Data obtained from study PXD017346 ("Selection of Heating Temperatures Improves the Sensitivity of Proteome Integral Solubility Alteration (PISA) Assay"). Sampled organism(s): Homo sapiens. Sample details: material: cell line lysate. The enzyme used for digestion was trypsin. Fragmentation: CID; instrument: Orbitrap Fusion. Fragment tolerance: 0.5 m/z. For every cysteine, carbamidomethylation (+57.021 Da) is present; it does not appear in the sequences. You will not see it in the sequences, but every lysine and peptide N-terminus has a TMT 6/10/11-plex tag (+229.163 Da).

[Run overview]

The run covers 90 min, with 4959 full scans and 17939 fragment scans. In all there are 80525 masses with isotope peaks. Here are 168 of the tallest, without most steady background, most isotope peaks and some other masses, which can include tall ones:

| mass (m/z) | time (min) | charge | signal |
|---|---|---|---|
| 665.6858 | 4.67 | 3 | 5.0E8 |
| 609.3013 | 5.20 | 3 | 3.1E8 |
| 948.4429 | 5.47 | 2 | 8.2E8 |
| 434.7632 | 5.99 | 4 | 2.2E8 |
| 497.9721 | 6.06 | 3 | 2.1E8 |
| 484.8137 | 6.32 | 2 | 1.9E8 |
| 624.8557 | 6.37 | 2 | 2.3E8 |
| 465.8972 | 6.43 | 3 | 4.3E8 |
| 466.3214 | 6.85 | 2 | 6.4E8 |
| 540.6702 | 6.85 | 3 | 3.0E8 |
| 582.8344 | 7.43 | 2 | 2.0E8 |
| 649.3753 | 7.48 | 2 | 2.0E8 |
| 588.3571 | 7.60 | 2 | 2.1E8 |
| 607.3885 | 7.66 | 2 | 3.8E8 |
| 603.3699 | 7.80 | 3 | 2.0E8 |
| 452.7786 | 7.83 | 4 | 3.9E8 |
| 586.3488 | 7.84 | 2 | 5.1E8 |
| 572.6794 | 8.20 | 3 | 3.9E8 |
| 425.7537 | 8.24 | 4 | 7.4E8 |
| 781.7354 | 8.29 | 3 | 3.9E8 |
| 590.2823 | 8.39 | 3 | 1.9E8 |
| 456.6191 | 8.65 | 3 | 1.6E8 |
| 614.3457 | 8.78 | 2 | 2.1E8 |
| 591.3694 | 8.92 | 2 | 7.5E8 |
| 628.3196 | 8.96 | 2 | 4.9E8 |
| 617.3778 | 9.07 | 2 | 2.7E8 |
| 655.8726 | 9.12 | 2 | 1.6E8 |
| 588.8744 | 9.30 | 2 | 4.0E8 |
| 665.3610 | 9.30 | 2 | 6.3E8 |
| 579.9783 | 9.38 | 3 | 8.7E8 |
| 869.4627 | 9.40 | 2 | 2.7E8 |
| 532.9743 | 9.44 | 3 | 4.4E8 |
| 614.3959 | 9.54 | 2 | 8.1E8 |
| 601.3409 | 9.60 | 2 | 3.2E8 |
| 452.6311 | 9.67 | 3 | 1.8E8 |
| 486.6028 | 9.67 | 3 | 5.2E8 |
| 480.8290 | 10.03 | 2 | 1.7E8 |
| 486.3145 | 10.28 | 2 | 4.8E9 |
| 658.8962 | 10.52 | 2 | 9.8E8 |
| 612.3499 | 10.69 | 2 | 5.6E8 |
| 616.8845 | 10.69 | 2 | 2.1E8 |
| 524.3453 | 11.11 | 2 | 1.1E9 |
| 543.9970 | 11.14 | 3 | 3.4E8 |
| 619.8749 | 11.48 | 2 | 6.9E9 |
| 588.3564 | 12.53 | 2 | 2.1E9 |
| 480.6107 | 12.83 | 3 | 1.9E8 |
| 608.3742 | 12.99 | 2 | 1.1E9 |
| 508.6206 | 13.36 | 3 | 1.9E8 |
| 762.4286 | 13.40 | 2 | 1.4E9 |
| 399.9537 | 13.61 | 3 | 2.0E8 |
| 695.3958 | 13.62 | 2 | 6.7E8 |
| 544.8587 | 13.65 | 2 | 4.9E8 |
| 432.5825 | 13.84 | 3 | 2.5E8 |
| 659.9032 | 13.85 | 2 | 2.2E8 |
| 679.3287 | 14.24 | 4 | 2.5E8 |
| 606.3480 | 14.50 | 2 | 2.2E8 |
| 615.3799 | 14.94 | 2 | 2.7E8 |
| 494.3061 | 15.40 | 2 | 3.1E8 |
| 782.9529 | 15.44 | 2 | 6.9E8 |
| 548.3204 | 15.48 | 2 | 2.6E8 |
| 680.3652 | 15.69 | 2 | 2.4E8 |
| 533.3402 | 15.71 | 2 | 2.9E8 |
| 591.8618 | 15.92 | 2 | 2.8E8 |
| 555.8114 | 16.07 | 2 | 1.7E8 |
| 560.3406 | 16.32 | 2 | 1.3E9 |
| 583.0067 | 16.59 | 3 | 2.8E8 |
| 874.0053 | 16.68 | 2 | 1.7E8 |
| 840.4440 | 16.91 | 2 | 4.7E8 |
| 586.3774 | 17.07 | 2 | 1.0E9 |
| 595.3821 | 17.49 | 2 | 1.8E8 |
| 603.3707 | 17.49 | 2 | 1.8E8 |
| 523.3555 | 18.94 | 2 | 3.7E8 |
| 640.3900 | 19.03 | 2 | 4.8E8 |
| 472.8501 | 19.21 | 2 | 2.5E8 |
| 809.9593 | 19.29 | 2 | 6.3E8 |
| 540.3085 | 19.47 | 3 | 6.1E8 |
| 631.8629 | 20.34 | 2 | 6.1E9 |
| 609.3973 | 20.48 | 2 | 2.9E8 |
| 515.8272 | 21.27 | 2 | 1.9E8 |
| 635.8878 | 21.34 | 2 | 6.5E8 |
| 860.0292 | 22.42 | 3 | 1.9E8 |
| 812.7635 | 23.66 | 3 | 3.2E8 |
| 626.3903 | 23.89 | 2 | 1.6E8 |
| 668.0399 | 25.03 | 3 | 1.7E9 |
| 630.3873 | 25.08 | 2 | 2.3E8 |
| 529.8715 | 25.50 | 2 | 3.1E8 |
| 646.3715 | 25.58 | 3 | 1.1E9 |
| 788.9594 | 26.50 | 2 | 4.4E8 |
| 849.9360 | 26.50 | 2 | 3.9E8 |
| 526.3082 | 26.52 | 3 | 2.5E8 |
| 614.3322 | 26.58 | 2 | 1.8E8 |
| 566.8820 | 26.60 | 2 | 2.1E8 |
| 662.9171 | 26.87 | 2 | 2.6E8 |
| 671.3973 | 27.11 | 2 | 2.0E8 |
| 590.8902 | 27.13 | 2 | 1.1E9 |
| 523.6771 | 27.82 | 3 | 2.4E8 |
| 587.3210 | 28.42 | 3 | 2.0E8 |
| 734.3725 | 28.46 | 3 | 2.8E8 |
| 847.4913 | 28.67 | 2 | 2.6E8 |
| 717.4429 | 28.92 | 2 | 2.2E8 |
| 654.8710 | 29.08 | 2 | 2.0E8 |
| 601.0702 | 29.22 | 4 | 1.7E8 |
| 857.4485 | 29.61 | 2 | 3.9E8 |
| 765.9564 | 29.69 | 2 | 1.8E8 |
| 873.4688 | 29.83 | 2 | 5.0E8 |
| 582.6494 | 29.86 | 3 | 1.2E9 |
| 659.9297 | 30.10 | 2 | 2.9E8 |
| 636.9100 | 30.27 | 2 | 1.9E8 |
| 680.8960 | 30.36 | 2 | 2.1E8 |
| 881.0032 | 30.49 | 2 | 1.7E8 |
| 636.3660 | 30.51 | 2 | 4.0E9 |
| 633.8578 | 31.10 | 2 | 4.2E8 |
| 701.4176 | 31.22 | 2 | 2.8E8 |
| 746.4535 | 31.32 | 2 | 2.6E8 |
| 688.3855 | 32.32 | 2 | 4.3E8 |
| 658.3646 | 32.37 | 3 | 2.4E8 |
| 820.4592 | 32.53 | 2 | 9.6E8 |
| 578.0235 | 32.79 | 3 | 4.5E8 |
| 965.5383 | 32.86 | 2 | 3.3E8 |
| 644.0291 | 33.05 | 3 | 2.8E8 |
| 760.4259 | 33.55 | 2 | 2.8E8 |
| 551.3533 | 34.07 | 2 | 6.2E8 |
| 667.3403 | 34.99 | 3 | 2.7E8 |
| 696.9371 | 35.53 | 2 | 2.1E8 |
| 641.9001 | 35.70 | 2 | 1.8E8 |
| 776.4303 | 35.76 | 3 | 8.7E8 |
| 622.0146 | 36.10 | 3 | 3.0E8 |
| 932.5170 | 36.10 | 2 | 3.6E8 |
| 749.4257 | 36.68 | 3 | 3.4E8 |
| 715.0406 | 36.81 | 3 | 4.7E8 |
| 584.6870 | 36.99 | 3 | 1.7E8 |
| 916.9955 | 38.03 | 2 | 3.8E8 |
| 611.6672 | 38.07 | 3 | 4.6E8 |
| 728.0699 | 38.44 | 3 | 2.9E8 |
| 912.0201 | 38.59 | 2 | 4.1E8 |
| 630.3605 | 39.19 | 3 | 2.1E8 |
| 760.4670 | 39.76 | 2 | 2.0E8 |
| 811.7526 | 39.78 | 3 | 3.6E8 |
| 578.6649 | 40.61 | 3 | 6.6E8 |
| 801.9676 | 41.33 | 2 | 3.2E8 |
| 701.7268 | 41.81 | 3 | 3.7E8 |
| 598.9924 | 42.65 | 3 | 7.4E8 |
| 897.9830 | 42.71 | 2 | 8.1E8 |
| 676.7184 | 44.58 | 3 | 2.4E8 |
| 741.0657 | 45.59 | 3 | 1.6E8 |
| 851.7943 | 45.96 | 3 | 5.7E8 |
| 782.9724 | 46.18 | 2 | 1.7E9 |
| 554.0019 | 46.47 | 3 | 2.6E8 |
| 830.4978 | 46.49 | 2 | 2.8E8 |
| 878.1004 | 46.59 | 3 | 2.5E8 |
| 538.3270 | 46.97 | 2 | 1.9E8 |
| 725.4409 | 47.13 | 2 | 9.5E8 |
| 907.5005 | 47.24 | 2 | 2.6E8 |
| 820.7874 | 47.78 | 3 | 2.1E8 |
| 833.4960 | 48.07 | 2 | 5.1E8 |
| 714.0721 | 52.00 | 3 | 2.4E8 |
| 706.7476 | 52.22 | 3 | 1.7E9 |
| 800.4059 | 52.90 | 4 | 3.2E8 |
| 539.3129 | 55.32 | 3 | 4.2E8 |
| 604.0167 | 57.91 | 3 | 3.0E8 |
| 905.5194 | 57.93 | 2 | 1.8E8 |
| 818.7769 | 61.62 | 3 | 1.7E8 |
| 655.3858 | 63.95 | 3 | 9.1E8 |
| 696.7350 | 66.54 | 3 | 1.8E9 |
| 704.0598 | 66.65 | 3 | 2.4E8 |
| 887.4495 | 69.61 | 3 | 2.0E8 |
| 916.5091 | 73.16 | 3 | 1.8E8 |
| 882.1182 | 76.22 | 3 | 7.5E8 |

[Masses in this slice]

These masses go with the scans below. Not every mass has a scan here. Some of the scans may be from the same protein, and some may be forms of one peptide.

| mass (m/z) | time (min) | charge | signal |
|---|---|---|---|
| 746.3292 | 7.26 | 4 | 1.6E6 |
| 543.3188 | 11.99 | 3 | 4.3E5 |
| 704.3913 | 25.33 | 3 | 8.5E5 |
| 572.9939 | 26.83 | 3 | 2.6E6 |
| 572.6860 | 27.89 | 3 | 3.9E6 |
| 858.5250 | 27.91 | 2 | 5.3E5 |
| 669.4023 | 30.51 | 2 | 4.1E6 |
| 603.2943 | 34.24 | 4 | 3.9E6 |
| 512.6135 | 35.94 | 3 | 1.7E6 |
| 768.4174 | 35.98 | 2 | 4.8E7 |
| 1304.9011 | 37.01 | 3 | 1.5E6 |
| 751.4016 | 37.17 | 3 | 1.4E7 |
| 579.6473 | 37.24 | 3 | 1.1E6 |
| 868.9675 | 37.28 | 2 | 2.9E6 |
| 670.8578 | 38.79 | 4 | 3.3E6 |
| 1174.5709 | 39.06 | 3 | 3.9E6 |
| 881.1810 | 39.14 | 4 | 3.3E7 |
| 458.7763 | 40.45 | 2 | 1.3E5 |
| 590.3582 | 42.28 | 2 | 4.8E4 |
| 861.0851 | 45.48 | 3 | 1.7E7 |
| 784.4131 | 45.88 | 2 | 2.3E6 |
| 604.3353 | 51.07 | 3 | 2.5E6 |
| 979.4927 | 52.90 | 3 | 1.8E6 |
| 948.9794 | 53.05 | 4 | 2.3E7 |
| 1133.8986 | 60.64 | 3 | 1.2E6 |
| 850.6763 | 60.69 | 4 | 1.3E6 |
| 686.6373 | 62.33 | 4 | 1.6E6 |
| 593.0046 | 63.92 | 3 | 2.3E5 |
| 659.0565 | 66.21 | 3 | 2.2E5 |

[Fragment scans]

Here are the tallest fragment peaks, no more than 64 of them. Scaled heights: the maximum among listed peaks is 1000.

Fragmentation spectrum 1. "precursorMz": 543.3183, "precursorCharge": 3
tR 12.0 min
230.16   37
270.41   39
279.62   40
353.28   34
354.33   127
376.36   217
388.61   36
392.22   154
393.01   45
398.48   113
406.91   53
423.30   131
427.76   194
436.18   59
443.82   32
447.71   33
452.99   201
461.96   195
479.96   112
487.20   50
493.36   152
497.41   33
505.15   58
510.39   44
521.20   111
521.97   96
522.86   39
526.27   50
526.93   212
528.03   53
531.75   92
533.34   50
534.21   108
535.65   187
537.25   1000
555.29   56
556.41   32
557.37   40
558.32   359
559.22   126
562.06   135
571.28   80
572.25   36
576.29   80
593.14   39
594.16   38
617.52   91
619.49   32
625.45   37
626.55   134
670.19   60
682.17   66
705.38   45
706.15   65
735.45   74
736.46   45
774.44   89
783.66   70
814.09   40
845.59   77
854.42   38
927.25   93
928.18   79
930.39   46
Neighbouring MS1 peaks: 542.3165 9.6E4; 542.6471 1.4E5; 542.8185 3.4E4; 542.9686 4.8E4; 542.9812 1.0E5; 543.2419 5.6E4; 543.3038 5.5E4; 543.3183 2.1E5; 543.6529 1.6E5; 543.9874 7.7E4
Proposed peptide: QAQILAS[Dehydrated]EAEK
Conf.: good
What each peak is: {"precursor-H2O+++": 537.25, "y3-H2O": 558.32, "y1": 376.36, "b8++": 526.93, "b6++": 427.76, "b5++": 392.22, "y6++": 423.30, "y3-H2O isotope": 559.22, "y7++": 479.96, "y5": 774.44, "y3": 576.29, "y6": 845.59, "b5": 783.66, "y4": 705.38, "b3": 557.37, "b6": 854.42}

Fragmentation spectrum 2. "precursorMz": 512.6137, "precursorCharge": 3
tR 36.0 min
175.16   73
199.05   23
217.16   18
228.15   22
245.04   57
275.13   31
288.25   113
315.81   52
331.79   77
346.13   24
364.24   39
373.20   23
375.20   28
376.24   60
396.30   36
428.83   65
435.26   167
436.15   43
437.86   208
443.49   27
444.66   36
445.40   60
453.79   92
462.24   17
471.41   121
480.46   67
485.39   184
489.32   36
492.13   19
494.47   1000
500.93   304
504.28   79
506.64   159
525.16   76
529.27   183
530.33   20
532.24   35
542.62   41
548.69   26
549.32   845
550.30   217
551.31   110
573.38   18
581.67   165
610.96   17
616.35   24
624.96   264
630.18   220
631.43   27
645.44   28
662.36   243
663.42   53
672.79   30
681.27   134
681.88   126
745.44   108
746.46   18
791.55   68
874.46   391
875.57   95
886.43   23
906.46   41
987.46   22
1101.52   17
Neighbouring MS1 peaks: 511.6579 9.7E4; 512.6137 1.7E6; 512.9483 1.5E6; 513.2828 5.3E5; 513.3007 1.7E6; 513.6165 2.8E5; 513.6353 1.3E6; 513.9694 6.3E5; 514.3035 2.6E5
Proposed peptide: EGLTDEINFLR
Conf.: firm
What each peak is: {"b7++": 494.47, "y4": 549.32, "b6": 874.46, "b9++": 624.96, "y5": 662.36, "y4 isotope": 550.30, "b6++": 437.86, "b7-H2O++": 485.39, "b3": 529.27, "y3": 435.26, "precursor-H2O+++": 506.64, "b10++": 681.27, "y2": 288.25, "b5": 745.44, "b6 isotope": 875.57, "y7++": 453.79, "y8++": 504.28, "y5++": 331.79, "y1": 175.16, "y6": 791.55, "b6-H2O++": 428.83, "y5 isotope": 663.42, "y3 isotope": 436.15, "y7": 906.46, "b5-H2O++": 364.24, "y6++": 396.30, "y4-NH3": 532.24, "y4++": 275.13, "b5++": 373.20, "b7": 987.46, "b3 isotope": 530.33, "b5 isotope": 746.46, "b8": 1101.52}

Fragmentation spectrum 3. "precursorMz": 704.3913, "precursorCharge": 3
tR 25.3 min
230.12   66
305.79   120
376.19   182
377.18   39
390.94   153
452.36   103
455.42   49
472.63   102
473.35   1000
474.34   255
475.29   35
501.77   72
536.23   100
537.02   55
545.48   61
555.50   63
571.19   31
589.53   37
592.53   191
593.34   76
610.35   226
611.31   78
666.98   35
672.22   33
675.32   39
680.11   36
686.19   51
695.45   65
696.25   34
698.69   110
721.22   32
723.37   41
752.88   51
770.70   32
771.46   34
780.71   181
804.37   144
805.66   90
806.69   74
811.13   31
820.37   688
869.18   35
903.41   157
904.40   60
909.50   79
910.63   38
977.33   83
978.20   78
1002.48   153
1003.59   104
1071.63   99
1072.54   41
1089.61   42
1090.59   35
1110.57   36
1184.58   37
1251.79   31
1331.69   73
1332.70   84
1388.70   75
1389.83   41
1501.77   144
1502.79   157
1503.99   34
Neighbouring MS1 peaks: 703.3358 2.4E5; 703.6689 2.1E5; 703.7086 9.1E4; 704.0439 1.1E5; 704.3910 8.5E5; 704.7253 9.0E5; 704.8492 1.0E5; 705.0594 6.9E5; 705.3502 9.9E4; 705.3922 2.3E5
Proposed peptide: EQGMEVVSIEGIHPK
Conf.: firm
What each peak is: {"y2": 473.35, "b13++": 820.37, "y2 isotope": 474.34, "y3": 610.35, "y1": 376.19, "b12 isotope": 1502.79, "b6": 903.41, "y5++": 390.94, "b7": 1002.48, "b12": 1501.77, "b5": 804.37, "y3++": 305.79, "precursor-H2O+++": 698.69, "b7 isotope": 1003.59, "b6++": 452.36, "b8-H2O++ or y13-H2O+++": 536.23, "y6": 909.50, "y3 isotope": 611.31, "b11": 1388.70, "b10": 1331.69, "b7++": 501.77, "y8++": 555.50, "b8++": 545.48, "b6 isotope": 904.40, "b8": 1089.61, "y4": 723.37, "b11 isotope": 1389.83, "y1 isotope": 377.18, "b4": 675.32, "y6 isotope": 910.63, "b9-H2O": 1184.58, "b8 isotope": 1090.59}

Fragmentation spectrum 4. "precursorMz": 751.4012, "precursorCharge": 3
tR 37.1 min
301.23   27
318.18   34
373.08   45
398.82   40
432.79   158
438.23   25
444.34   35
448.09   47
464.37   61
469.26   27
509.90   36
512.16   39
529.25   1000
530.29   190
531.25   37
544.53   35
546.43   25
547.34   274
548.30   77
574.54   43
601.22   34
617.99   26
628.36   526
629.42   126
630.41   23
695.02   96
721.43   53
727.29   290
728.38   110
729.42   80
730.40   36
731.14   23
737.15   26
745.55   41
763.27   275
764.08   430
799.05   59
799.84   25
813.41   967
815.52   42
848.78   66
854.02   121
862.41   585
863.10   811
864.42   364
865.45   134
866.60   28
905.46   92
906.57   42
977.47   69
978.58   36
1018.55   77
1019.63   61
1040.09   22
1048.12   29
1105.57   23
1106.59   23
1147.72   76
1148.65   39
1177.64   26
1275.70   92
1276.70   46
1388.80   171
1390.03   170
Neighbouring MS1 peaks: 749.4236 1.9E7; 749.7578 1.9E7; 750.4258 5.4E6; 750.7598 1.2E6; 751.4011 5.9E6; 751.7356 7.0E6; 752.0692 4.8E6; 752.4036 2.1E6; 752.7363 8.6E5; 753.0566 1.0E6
Proposed peptide: AFVPTCIEQIHVVPPCR
Conf.: firm
What each peak is: {"y4": 529.25, "b12++": 813.41, "b13++": 862.41, "y5": 628.36, "y7": 864.42, "y6": 727.29, "b11++": 763.27, "b3": 547.34, "y4 isotope": 530.29, "b10": 1388.80, "y7++": 432.79, "y7 isotope": 865.45, "y5 isotope": 629.42, "y6 isotope": 728.38, "b10++": 695.02, "b9": 1275.70, "b6": 905.46, "b7": 1018.55, "b3 isotope": 548.30, "b8": 1147.72, "y8": 977.47, "b7 isotope": 1019.63, "b9 isotope": 1276.70, "b6 isotope": 906.57, "b8 isotope": 1148.65, "y8 isotope": 978.58, "y2-NH3": 318.18, "b1": 301.23, "y10++": 617.99, "y9": 1105.57}

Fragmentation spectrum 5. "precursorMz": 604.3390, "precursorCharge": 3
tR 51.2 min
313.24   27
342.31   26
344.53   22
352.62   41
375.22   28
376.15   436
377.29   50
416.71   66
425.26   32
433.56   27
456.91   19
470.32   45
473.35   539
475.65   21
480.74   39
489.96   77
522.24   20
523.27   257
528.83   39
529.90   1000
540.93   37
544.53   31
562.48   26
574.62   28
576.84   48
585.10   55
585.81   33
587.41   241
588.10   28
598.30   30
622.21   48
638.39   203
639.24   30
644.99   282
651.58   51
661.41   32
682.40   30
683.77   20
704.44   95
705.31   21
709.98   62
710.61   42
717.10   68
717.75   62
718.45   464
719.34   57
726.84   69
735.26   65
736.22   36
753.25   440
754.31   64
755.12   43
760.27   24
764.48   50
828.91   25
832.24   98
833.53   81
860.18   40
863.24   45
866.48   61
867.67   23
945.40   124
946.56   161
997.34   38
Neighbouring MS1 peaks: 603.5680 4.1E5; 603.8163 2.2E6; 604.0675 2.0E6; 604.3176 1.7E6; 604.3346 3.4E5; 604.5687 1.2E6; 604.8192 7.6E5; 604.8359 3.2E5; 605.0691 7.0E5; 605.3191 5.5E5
Proposed peptide: EM[Oxidation]VVQLLDDFK
Conf.: firm
What each peak is: {"b7++": 529.90, "b6++": 473.35, "b10++": 718.45, "y4": 753.25, "y1": 376.15, "b9++": 644.99, "y2": 523.27, "b8++": 587.41, "y3": 638.39, "b6": 945.40, "b5": 832.24, "b4": 704.44, "y10++": 726.84, "y4 isotope": 754.31, "y5": 866.48, "y3 isotope": 639.24, "y5 isotope": 867.67, "b4 isotope": 705.31}

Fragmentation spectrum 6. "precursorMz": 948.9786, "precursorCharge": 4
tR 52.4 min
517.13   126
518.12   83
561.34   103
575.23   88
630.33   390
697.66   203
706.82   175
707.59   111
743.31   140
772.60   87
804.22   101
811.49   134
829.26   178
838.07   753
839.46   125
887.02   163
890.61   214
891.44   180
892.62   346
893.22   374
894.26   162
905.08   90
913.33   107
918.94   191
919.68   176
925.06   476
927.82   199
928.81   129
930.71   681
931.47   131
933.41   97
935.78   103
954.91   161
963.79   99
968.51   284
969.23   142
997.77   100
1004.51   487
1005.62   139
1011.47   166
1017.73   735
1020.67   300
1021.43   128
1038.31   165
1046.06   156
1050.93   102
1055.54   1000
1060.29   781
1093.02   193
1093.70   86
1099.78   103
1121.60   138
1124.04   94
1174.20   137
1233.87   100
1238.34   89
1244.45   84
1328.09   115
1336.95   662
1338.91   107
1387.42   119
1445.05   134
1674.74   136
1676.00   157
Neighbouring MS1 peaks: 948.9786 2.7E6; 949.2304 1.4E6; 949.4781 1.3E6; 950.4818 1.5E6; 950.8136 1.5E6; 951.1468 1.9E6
Proposed peptide: MTIAGTTDTPTDVTHHPIPSEEDINFILNEVR
Conf.: firm
What each peak is: {"b27+++": 1055.54, "b18++": 1060.29, "y14++": 838.07, "b26+++": 1017.73, "b24+++": 930.71, "y23++": 1336.95, "y8": 1004.51, "y5": 630.33, "b23+++": 893.22, "b8": 1020.67, "y7": 890.61, "b28+++": 1093.02, "y17++": 1011.47, "b16++": 954.91, "y6": 743.31, "y8 isotope": 1005.62, "b9": 1121.60, "b30+++": 1174.20, "y14": 1674.74, "y25++": 1445.05, "y4": 517.13, "y24++": 1387.42, "b23++": 1338.91, "b19-H2O++ or y9-H2O": 1099.78, "y25+++": 963.79, "b3": 575.23}

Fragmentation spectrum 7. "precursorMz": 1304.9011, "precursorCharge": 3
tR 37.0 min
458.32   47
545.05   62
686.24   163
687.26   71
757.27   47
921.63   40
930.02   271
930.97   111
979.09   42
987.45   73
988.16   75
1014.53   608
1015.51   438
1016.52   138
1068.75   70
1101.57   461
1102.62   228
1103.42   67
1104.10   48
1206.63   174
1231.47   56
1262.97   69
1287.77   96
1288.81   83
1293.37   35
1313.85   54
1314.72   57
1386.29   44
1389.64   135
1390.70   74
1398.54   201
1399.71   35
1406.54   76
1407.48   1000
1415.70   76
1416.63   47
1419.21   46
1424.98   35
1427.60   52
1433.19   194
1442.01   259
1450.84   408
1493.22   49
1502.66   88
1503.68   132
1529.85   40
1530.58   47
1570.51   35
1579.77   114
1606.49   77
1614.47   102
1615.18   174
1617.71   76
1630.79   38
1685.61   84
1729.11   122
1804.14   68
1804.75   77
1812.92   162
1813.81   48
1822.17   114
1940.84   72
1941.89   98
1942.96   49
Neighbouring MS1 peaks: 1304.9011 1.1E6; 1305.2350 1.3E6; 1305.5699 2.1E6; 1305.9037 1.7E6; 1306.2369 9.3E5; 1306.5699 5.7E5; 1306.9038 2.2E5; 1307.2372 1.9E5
Proposed peptide: NNSPDGNTDSSALDCYNPMTNQWSPCAPMSVPR
Conf.: firm
What each peak is: {"y9": 1014.53, "y10": 1101.57, "y9 isotope": 1015.51, "y16++": 930.02, "y10 isotope": 1102.62, "b12": 1389.64, "b27++": 1614.47, "b16 isotope": 1941.89, "y11": 1287.77, "b13": 1502.66, "y11 isotope": 1288.81, "b23++": 1406.54, "y12": 1415.70, "b14": 1617.71, "b12 isotope": 1390.70, "b16": 1940.84, "y18++": 1068.75, "b10": 1231.47, "b22++": 1313.85, "y26++": 1493.22, "y12 isotope": 1416.63, "y13": 1529.85, "y14": 1630.79}

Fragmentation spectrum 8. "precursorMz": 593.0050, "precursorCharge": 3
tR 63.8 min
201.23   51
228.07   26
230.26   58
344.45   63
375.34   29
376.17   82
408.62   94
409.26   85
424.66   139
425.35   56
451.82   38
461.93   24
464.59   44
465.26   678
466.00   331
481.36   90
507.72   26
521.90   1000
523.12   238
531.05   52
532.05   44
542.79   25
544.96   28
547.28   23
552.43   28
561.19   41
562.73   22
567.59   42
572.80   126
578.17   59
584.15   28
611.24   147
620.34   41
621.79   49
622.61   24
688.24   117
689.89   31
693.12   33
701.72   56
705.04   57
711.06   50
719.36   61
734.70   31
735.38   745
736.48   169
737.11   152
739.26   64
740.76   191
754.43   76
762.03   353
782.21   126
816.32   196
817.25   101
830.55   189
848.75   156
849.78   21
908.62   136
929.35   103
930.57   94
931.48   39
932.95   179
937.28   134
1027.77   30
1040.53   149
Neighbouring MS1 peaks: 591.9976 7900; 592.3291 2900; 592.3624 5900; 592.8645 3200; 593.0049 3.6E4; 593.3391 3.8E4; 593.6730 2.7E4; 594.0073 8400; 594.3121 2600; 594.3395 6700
Proposed peptide: EMVVQLLDD[Dehydrated]FK
Conf.: fair
Close rivals: EMVVQLLD[Dehydrated]DFK - speculative
What each peak is under the best match: {"b7++": 521.90, "y4": 735.38, "b6++": 465.26, "b5": 816.32, "y4 isotope": 736.48, "y5++": 424.66, "b4": 688.24, "b6": 929.35, "b5 isotope": 817.25, "b5++": 408.62, "y6++": 481.36, "y1": 376.17, "y3": 620.34, "a3": 561.19}

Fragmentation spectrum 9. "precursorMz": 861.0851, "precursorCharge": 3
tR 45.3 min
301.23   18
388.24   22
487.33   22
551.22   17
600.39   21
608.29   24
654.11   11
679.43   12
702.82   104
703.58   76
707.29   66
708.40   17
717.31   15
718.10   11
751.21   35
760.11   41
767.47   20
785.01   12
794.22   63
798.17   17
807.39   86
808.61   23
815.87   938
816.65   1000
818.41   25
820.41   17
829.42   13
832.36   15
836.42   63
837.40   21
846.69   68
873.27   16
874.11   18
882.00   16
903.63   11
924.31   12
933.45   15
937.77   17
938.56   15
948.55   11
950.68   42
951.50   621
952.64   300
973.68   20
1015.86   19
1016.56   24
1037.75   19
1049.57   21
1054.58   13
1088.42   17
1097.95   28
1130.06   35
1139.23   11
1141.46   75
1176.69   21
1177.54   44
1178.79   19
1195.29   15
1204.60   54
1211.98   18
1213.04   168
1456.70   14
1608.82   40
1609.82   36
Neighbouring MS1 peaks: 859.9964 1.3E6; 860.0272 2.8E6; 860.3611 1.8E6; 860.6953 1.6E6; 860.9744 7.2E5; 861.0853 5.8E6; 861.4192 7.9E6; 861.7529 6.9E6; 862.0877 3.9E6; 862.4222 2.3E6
Proposed peptide: unknown

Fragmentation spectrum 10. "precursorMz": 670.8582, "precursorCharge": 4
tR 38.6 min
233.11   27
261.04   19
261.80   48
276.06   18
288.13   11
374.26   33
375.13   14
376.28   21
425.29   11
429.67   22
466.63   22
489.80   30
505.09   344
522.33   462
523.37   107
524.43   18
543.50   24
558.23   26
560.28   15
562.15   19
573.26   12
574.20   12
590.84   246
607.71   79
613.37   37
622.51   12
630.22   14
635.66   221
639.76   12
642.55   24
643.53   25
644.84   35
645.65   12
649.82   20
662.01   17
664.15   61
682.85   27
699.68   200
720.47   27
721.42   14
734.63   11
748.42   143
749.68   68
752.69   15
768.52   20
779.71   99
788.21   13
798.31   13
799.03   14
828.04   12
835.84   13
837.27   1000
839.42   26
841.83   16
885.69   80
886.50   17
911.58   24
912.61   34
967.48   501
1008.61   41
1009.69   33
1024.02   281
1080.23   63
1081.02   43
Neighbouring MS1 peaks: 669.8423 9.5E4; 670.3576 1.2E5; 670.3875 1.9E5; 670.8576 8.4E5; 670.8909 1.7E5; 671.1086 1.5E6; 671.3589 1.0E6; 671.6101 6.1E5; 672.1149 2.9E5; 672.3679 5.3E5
Proposed peptide: EDRIDVQQLACDPYLLPHIR
Conf.: firm
What each peak is: {"b12++": 837.27, "y4": 522.33, "y8++": 505.09, "y5": 635.66, "b10++": 699.68, "y6": 748.42, "y4 isotope": 523.37, "b11++": 779.71, "b13++": 885.69, "b16++": 1080.23, "y4++": 261.80, "y8": 1008.61, "b3-NH3": 613.37, "y8 isotope": 1009.69, "y7": 911.58, "y10++": 642.55, "b7++": 543.50}

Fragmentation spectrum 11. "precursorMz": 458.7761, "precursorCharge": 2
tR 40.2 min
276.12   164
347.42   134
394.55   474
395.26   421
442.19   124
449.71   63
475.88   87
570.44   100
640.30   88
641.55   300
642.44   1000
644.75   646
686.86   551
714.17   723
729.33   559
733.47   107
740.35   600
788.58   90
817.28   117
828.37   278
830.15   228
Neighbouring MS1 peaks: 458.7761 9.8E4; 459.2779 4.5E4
Proposed peptide: unidentified

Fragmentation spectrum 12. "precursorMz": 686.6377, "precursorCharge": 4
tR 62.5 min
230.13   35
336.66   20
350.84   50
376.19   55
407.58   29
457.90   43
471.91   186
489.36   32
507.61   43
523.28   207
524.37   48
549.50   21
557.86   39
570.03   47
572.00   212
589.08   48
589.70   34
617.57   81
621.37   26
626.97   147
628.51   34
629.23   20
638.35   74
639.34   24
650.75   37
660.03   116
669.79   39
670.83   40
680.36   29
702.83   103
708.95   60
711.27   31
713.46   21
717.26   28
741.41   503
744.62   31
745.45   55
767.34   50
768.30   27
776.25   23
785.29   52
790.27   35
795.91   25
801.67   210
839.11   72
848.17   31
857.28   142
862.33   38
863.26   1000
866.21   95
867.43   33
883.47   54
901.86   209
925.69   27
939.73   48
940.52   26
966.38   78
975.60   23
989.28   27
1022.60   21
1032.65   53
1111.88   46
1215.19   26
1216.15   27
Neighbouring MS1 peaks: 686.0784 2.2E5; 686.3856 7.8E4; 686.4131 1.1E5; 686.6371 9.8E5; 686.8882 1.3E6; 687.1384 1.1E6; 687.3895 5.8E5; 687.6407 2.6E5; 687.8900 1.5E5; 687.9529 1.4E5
Proposed peptide: unknown

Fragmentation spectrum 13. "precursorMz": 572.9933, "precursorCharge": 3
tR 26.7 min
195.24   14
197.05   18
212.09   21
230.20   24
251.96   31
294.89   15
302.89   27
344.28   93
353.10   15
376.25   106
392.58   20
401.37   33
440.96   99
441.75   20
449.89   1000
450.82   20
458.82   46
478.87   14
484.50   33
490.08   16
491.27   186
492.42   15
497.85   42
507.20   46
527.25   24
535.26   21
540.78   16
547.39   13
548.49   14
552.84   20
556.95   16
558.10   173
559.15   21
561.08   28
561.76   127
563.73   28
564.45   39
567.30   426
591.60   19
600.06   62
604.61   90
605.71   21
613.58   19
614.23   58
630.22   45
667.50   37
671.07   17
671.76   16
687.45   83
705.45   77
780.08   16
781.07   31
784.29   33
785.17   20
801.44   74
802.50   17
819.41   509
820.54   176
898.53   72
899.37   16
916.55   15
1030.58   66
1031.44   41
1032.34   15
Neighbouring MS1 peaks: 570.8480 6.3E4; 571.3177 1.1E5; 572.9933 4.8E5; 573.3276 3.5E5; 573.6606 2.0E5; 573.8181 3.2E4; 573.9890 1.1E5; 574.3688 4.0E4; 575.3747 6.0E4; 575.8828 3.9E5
Proposed peptide: unknown

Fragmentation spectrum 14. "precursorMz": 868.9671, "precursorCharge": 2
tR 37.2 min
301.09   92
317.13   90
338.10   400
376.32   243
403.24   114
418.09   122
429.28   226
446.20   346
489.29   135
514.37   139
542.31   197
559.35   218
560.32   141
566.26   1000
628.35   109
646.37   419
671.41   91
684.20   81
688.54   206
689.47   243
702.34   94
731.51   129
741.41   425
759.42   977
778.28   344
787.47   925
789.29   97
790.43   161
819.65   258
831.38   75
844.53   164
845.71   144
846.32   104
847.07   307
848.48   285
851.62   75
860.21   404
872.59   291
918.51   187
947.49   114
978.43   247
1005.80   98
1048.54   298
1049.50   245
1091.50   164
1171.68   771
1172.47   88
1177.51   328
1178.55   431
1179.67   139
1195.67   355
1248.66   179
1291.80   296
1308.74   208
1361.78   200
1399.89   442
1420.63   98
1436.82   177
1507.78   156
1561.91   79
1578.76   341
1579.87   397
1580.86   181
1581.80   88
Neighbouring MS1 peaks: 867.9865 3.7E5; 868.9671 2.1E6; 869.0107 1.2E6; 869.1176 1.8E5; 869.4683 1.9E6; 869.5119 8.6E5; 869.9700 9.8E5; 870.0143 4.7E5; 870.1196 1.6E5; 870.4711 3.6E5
Proposed peptide: SEISLLPSDIDRY
Conf.: firm
What each peak is: {"y4": 566.26, "b5": 759.42, "b9": 1171.68, "y10": 1178.55, "b5-H2O": 741.41, "b4": 646.37, "precursor-H2O++": 860.21, "y2": 338.10, "b2": 446.20, "y11": 1291.80, "b6": 872.59, "y8": 978.43, "b3": 559.35, "b3-NH3": 542.31, "a6": 844.53, "y9": 1091.50, "y10 isotope": 1179.67, "a5": 731.51, "a2": 418.09, "b4-H2O": 628.35, "y12": 1420.63, "b1": 317.13}

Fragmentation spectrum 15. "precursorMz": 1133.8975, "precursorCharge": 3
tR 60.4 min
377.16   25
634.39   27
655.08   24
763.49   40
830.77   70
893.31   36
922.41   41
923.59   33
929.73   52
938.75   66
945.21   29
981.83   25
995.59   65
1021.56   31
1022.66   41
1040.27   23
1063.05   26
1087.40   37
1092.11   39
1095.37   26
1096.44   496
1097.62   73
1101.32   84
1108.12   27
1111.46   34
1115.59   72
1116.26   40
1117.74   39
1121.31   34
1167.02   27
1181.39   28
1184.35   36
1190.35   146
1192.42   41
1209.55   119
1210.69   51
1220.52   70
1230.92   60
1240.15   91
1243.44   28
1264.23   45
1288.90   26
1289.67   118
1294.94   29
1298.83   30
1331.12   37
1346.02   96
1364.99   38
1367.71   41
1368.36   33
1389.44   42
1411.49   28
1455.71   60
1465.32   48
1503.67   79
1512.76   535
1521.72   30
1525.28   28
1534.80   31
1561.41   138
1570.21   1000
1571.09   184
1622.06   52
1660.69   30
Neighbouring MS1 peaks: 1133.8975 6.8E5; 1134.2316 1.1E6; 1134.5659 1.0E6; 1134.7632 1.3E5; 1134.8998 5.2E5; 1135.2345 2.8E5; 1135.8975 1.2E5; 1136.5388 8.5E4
Proposed peptide: QLYEEEIRELQSQISDTSVVLSMDN[Deamidated]SR
Conf.: good
What each peak is: {"b25++": 1570.21, "b24++": 1512.76, "b16++": 1096.44, "y21++ or b18++": 1190.35, "y11": 1209.55, "b21++": 1346.02, "b13++": 938.75, "y11 isotope": 1210.69, "y25++": 1465.32, "b22++": 1389.44, "y8": 922.41, "b4": 763.49, "y26++": 1521.72, "y13": 1411.49, "b3": 634.39, "y3": 377.16}

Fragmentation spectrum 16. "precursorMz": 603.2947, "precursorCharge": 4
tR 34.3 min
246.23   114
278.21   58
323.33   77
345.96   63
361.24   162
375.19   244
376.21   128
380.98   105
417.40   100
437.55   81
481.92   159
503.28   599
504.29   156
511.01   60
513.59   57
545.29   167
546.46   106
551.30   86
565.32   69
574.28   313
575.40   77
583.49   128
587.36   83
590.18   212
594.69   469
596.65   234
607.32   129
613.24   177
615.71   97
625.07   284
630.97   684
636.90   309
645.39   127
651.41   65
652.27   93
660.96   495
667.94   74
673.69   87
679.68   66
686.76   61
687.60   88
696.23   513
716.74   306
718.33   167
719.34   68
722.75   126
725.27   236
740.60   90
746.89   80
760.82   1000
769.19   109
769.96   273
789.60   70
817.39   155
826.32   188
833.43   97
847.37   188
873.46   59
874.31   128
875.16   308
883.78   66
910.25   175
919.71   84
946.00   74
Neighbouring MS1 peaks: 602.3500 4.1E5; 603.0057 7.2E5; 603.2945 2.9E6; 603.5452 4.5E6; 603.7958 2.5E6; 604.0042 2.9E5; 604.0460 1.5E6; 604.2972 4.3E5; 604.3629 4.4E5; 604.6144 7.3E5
Proposed peptide: MPPYDEQTQAFIDAAQEAR
Conf.: firm
What each peak is: {"y4": 503.28, "b10++": 696.23, "y12++": 660.96, "y5": 574.28, "y3": 375.19, "y15++": 847.37, "b4": 718.33, "b1": 361.24, "y4 isotope": 504.29, "y6": 645.39, "y2": 246.23, "b5": 833.43, "y5 isotope": 575.40, "y6++": 323.33, "y14++": 789.60, "b4 isotope": 719.34, "b9-H2O++": 651.41, "b10-H2O++": 686.76, "y9++": 511.01, "y8": 873.46}

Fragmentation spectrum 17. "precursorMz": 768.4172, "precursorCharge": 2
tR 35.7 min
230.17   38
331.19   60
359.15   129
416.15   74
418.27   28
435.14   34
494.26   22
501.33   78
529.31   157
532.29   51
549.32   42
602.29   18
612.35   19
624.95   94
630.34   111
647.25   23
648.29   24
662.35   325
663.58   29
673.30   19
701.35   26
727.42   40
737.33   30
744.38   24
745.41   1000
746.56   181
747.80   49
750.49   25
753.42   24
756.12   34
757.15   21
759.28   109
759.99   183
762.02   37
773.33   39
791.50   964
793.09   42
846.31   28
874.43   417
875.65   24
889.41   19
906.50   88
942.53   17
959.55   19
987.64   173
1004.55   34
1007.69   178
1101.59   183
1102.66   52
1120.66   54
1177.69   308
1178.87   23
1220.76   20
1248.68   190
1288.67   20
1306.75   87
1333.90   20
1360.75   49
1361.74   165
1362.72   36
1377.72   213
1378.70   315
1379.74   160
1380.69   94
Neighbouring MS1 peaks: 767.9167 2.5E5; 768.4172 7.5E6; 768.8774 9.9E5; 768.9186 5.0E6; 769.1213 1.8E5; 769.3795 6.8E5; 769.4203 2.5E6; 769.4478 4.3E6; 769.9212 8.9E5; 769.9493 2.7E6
The same neutral mass as scan 2, in a different charge state and at about the same time. Recurring here: scan 2's b5, b6, b7, b8, y4, y5, y6 and y7.
Proposed peptide: EGLTDEINFLR
Conf.: firm
What each peak is: {"b5": 745.41, "y6": 791.50, "b6": 874.43, "y5": 662.35, "y10": 1177.69, "b9": 1248.68, "b8": 1101.59, "b5 isotope": 746.56, "y8": 1007.69, "b7": 987.64, "b10": 1361.74, "b3": 529.31, "b1": 359.15, "b4": 630.34, "precursor-H2O++": 759.28, "y7": 906.50, "a3": 501.33, "b2": 416.15, "a1": 331.19, "y9": 1120.66, "y4-NH3": 532.29, "y4": 549.32, "b5-H2O": 727.42, "b10 isotope": 1362.72, "y3-NH3": 418.27, "y10 isotope": 1178.87, "b4-H2O": 612.35}

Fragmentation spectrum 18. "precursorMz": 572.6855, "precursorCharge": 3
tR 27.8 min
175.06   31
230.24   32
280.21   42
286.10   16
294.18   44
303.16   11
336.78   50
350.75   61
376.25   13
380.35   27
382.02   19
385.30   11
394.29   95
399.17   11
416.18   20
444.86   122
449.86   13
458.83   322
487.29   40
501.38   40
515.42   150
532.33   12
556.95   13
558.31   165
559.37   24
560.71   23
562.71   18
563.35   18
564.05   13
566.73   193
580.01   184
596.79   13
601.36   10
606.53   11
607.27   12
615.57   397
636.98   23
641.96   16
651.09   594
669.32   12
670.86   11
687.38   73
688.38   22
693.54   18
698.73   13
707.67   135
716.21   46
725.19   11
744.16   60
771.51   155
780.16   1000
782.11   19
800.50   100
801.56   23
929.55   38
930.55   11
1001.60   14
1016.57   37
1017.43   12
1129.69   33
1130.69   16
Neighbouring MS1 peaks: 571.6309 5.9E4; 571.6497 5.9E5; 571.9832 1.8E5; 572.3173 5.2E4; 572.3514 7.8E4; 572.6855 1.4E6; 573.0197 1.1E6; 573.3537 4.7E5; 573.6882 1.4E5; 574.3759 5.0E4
Proposed peptide: KLSELEAALQR
Conf.: firm
What each peak is: {"b8++": 651.09, "b7++": 615.57, "b4++": 458.83, "precursor-H2O+++": 566.73, "b6++": 580.01, "y5": 558.31, "b10++": 771.51, "b5++": 515.42, "b9++": 707.67, "y7": 800.50, "b3++": 394.29, "y6": 687.38, "b2++": 350.75, "b1++": 294.18, "y4": 487.29, "y8": 929.55, "y9": 1016.57, "y10": 1129.69, "y1": 175.06, "y7 isotope": 801.56, "y6 isotope": 688.38, "y3": 416.18, "y10 isotope": 1130.69, "y9 isotope": 1017.43, "y8 isotope": 930.55}

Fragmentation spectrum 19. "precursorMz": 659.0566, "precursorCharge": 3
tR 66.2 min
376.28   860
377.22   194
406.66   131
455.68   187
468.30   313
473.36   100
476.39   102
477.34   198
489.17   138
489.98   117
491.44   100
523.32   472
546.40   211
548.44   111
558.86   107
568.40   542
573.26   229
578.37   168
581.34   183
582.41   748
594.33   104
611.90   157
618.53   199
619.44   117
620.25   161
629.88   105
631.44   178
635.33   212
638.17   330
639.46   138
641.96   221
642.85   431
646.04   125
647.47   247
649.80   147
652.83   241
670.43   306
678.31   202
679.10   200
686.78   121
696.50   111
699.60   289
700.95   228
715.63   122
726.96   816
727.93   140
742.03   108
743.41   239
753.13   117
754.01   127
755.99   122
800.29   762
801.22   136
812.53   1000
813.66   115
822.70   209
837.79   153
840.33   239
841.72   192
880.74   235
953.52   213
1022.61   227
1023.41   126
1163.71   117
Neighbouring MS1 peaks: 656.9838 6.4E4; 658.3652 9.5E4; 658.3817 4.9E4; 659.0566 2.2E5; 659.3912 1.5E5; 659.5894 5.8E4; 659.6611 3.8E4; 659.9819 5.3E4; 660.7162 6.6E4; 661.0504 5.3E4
Proposed peptide: LDIQLPIISDDFK
Conf.: firm
What each peak is: {"b5": 812.53, "y1": 376.28, "b11++": 726.96, "b12++": 800.29, "y8++": 582.41, "b8++": 568.40, "y2": 523.32, "y5": 840.33, "b7": 1022.61, "y6": 953.52, "y6++": 477.34, "y1 isotope": 377.22, "b9++": 611.90, "b7 isotope": 1023.41, "y8": 1163.71, "b5 isotope": 813.66}

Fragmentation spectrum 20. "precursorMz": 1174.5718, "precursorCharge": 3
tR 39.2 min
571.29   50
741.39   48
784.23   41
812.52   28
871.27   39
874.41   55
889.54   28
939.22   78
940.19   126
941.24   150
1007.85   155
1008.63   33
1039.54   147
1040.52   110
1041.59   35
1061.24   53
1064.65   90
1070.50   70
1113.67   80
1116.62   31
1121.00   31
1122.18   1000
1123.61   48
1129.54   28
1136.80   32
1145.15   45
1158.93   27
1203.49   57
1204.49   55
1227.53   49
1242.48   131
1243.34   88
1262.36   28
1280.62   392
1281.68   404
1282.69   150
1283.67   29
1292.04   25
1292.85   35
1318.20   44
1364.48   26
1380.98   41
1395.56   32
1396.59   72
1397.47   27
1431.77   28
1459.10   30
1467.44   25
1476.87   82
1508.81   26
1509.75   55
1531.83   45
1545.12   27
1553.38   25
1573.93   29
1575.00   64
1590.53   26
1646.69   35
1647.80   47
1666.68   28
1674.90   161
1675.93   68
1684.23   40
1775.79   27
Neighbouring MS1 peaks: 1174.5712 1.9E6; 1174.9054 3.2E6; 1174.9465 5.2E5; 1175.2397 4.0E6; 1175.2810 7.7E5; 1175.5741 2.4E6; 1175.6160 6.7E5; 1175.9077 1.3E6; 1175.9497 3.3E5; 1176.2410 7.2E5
Proposed peptide: LVEGLAQVPQGHCEEHLDPLSIYCEQDR
Conf.: firm
What each peak is: {"y10": 1280.62, "b16++": 1007.85, "b8": 1039.54, "y20++": 1242.48, "b8 isotope": 1040.52, "y8": 1070.50, "b14++": 874.41, "b3": 571.29, "b5": 741.39, "y11": 1395.56, "b9": 1136.80, "y18++": 1129.54, "b6": 812.52, "y12": 1508.81}

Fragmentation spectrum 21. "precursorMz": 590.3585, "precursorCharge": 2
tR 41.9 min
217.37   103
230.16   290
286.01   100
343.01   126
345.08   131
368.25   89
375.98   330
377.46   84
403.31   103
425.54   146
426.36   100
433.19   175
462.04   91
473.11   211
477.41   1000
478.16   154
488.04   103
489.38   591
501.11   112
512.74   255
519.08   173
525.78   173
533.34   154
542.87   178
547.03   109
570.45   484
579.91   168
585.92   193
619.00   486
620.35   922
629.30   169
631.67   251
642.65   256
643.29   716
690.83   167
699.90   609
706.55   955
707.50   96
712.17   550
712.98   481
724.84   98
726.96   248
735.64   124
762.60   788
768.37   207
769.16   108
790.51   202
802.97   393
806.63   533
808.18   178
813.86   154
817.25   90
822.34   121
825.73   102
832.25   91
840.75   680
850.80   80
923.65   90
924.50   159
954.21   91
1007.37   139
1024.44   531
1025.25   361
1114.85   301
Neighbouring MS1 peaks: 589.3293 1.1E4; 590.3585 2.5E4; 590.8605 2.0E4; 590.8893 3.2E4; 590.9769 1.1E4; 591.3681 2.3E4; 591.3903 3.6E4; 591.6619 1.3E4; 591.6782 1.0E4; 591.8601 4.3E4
Proposed peptide: not identified

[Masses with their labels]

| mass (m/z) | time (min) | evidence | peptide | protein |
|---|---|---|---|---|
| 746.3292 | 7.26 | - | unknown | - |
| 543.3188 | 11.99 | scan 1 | QAQILAS[Dehydrated]EAEK | STOML2 |
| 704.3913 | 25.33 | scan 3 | EQGMEVVSIEGIHPK | KEAP1 |
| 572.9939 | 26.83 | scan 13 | unknown | - |
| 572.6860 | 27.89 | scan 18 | KLSELEAALQR | KRT8 (or a close relative) |
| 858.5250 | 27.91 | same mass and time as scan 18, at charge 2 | KLSELEAALQR | KRT8 (or a close relative) |
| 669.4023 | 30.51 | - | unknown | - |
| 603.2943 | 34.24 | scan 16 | MPPYDEQTQAFIDAAQEAR | PRKCSH |
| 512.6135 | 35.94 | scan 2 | EGLTDEINFLR | KRT8 (or a close relative) |
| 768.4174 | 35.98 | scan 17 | EGLTDEINFLR | KRT8 (or a close relative) |
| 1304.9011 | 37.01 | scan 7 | NNSPDGNTDSSALDCYNPMTNQWSPCAPMSVPR | KEAP1 |
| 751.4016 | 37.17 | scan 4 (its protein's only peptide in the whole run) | AFVPTCIEQIHVVPPCR | FZD6 (rests on one peptide) |
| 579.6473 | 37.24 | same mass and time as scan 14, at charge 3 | SEISLLPSDIDRY | GPD2 |
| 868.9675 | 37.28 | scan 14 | SEISLLPSDIDRY | GPD2 |
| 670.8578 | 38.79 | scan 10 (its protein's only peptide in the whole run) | EDRIDVQQLACDPYLLPHIR | TLK2 (or a close relative) (rests on one peptide) |
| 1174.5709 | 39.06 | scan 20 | LVEGLAQVPQGHCEEHLDPLSIYCEQDR | TRIM72 |
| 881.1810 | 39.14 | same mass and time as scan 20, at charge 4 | LVEGLAQVPQGHCEEHLDPLSIYCEQDR | TRIM72 |
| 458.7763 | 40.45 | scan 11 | unknown | - |
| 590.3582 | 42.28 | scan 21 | unknown | - |
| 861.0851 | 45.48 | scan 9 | unknown | - |
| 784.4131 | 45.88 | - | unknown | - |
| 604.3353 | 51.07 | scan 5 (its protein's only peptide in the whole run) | EM[Oxidation]VVQLLDDFK | SRPK1 (rests on one peptide) |
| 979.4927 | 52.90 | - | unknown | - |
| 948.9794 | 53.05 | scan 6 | MTIAGTTDTPTDVTHHPIPSEEDINFILNEVR | GPD2 |
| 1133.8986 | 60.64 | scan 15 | QLYEEEIRELQSQISDTSVVLSMDN[Deamidated]SR | KRT8 (or a close relative) |
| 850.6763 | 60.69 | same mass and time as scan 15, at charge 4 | QLYEEEIRELQSQISDTSVVLSMDN[Deamidated]SR | KRT8 (or a close relative) |
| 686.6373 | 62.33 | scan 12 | unknown | - |
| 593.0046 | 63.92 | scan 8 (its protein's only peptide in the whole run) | EMVVQLLDD[Dehydrated]FK (site uncertain) | SRPK1 (rests on one peptide) |
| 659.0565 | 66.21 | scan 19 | LDIQLPIISDDFK | TRIM72 |

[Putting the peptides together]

- Scans 2, 15, 17 and 18: 3 peptides of Keratin, type II cytoskeletal 8 (KRT8, P05787). These scans cover residues 215-252 and 352-362 of its 483 residues.
- Scans 3 and 7: 2 peptides of Kelch-like ECH-associated protein 1 (KEAP1, Q14145). These scans cover residues 117-131 and 381-413 of its 624 residues.
- Scans 6 and 14: 2 peptides of Glycerol-3-phosphate dehydrogenase, mitochondrial (GPD2, P43304). These scans cover residues 349-380 and 616-628 of its 727 residues.
- Scans 19 and 20: 2 peptides of Tripartite motif-containing protein 72 (TRIM72, Q6ZMU5). These scans cover residues 74-101 and 261-273 of its 477 residues.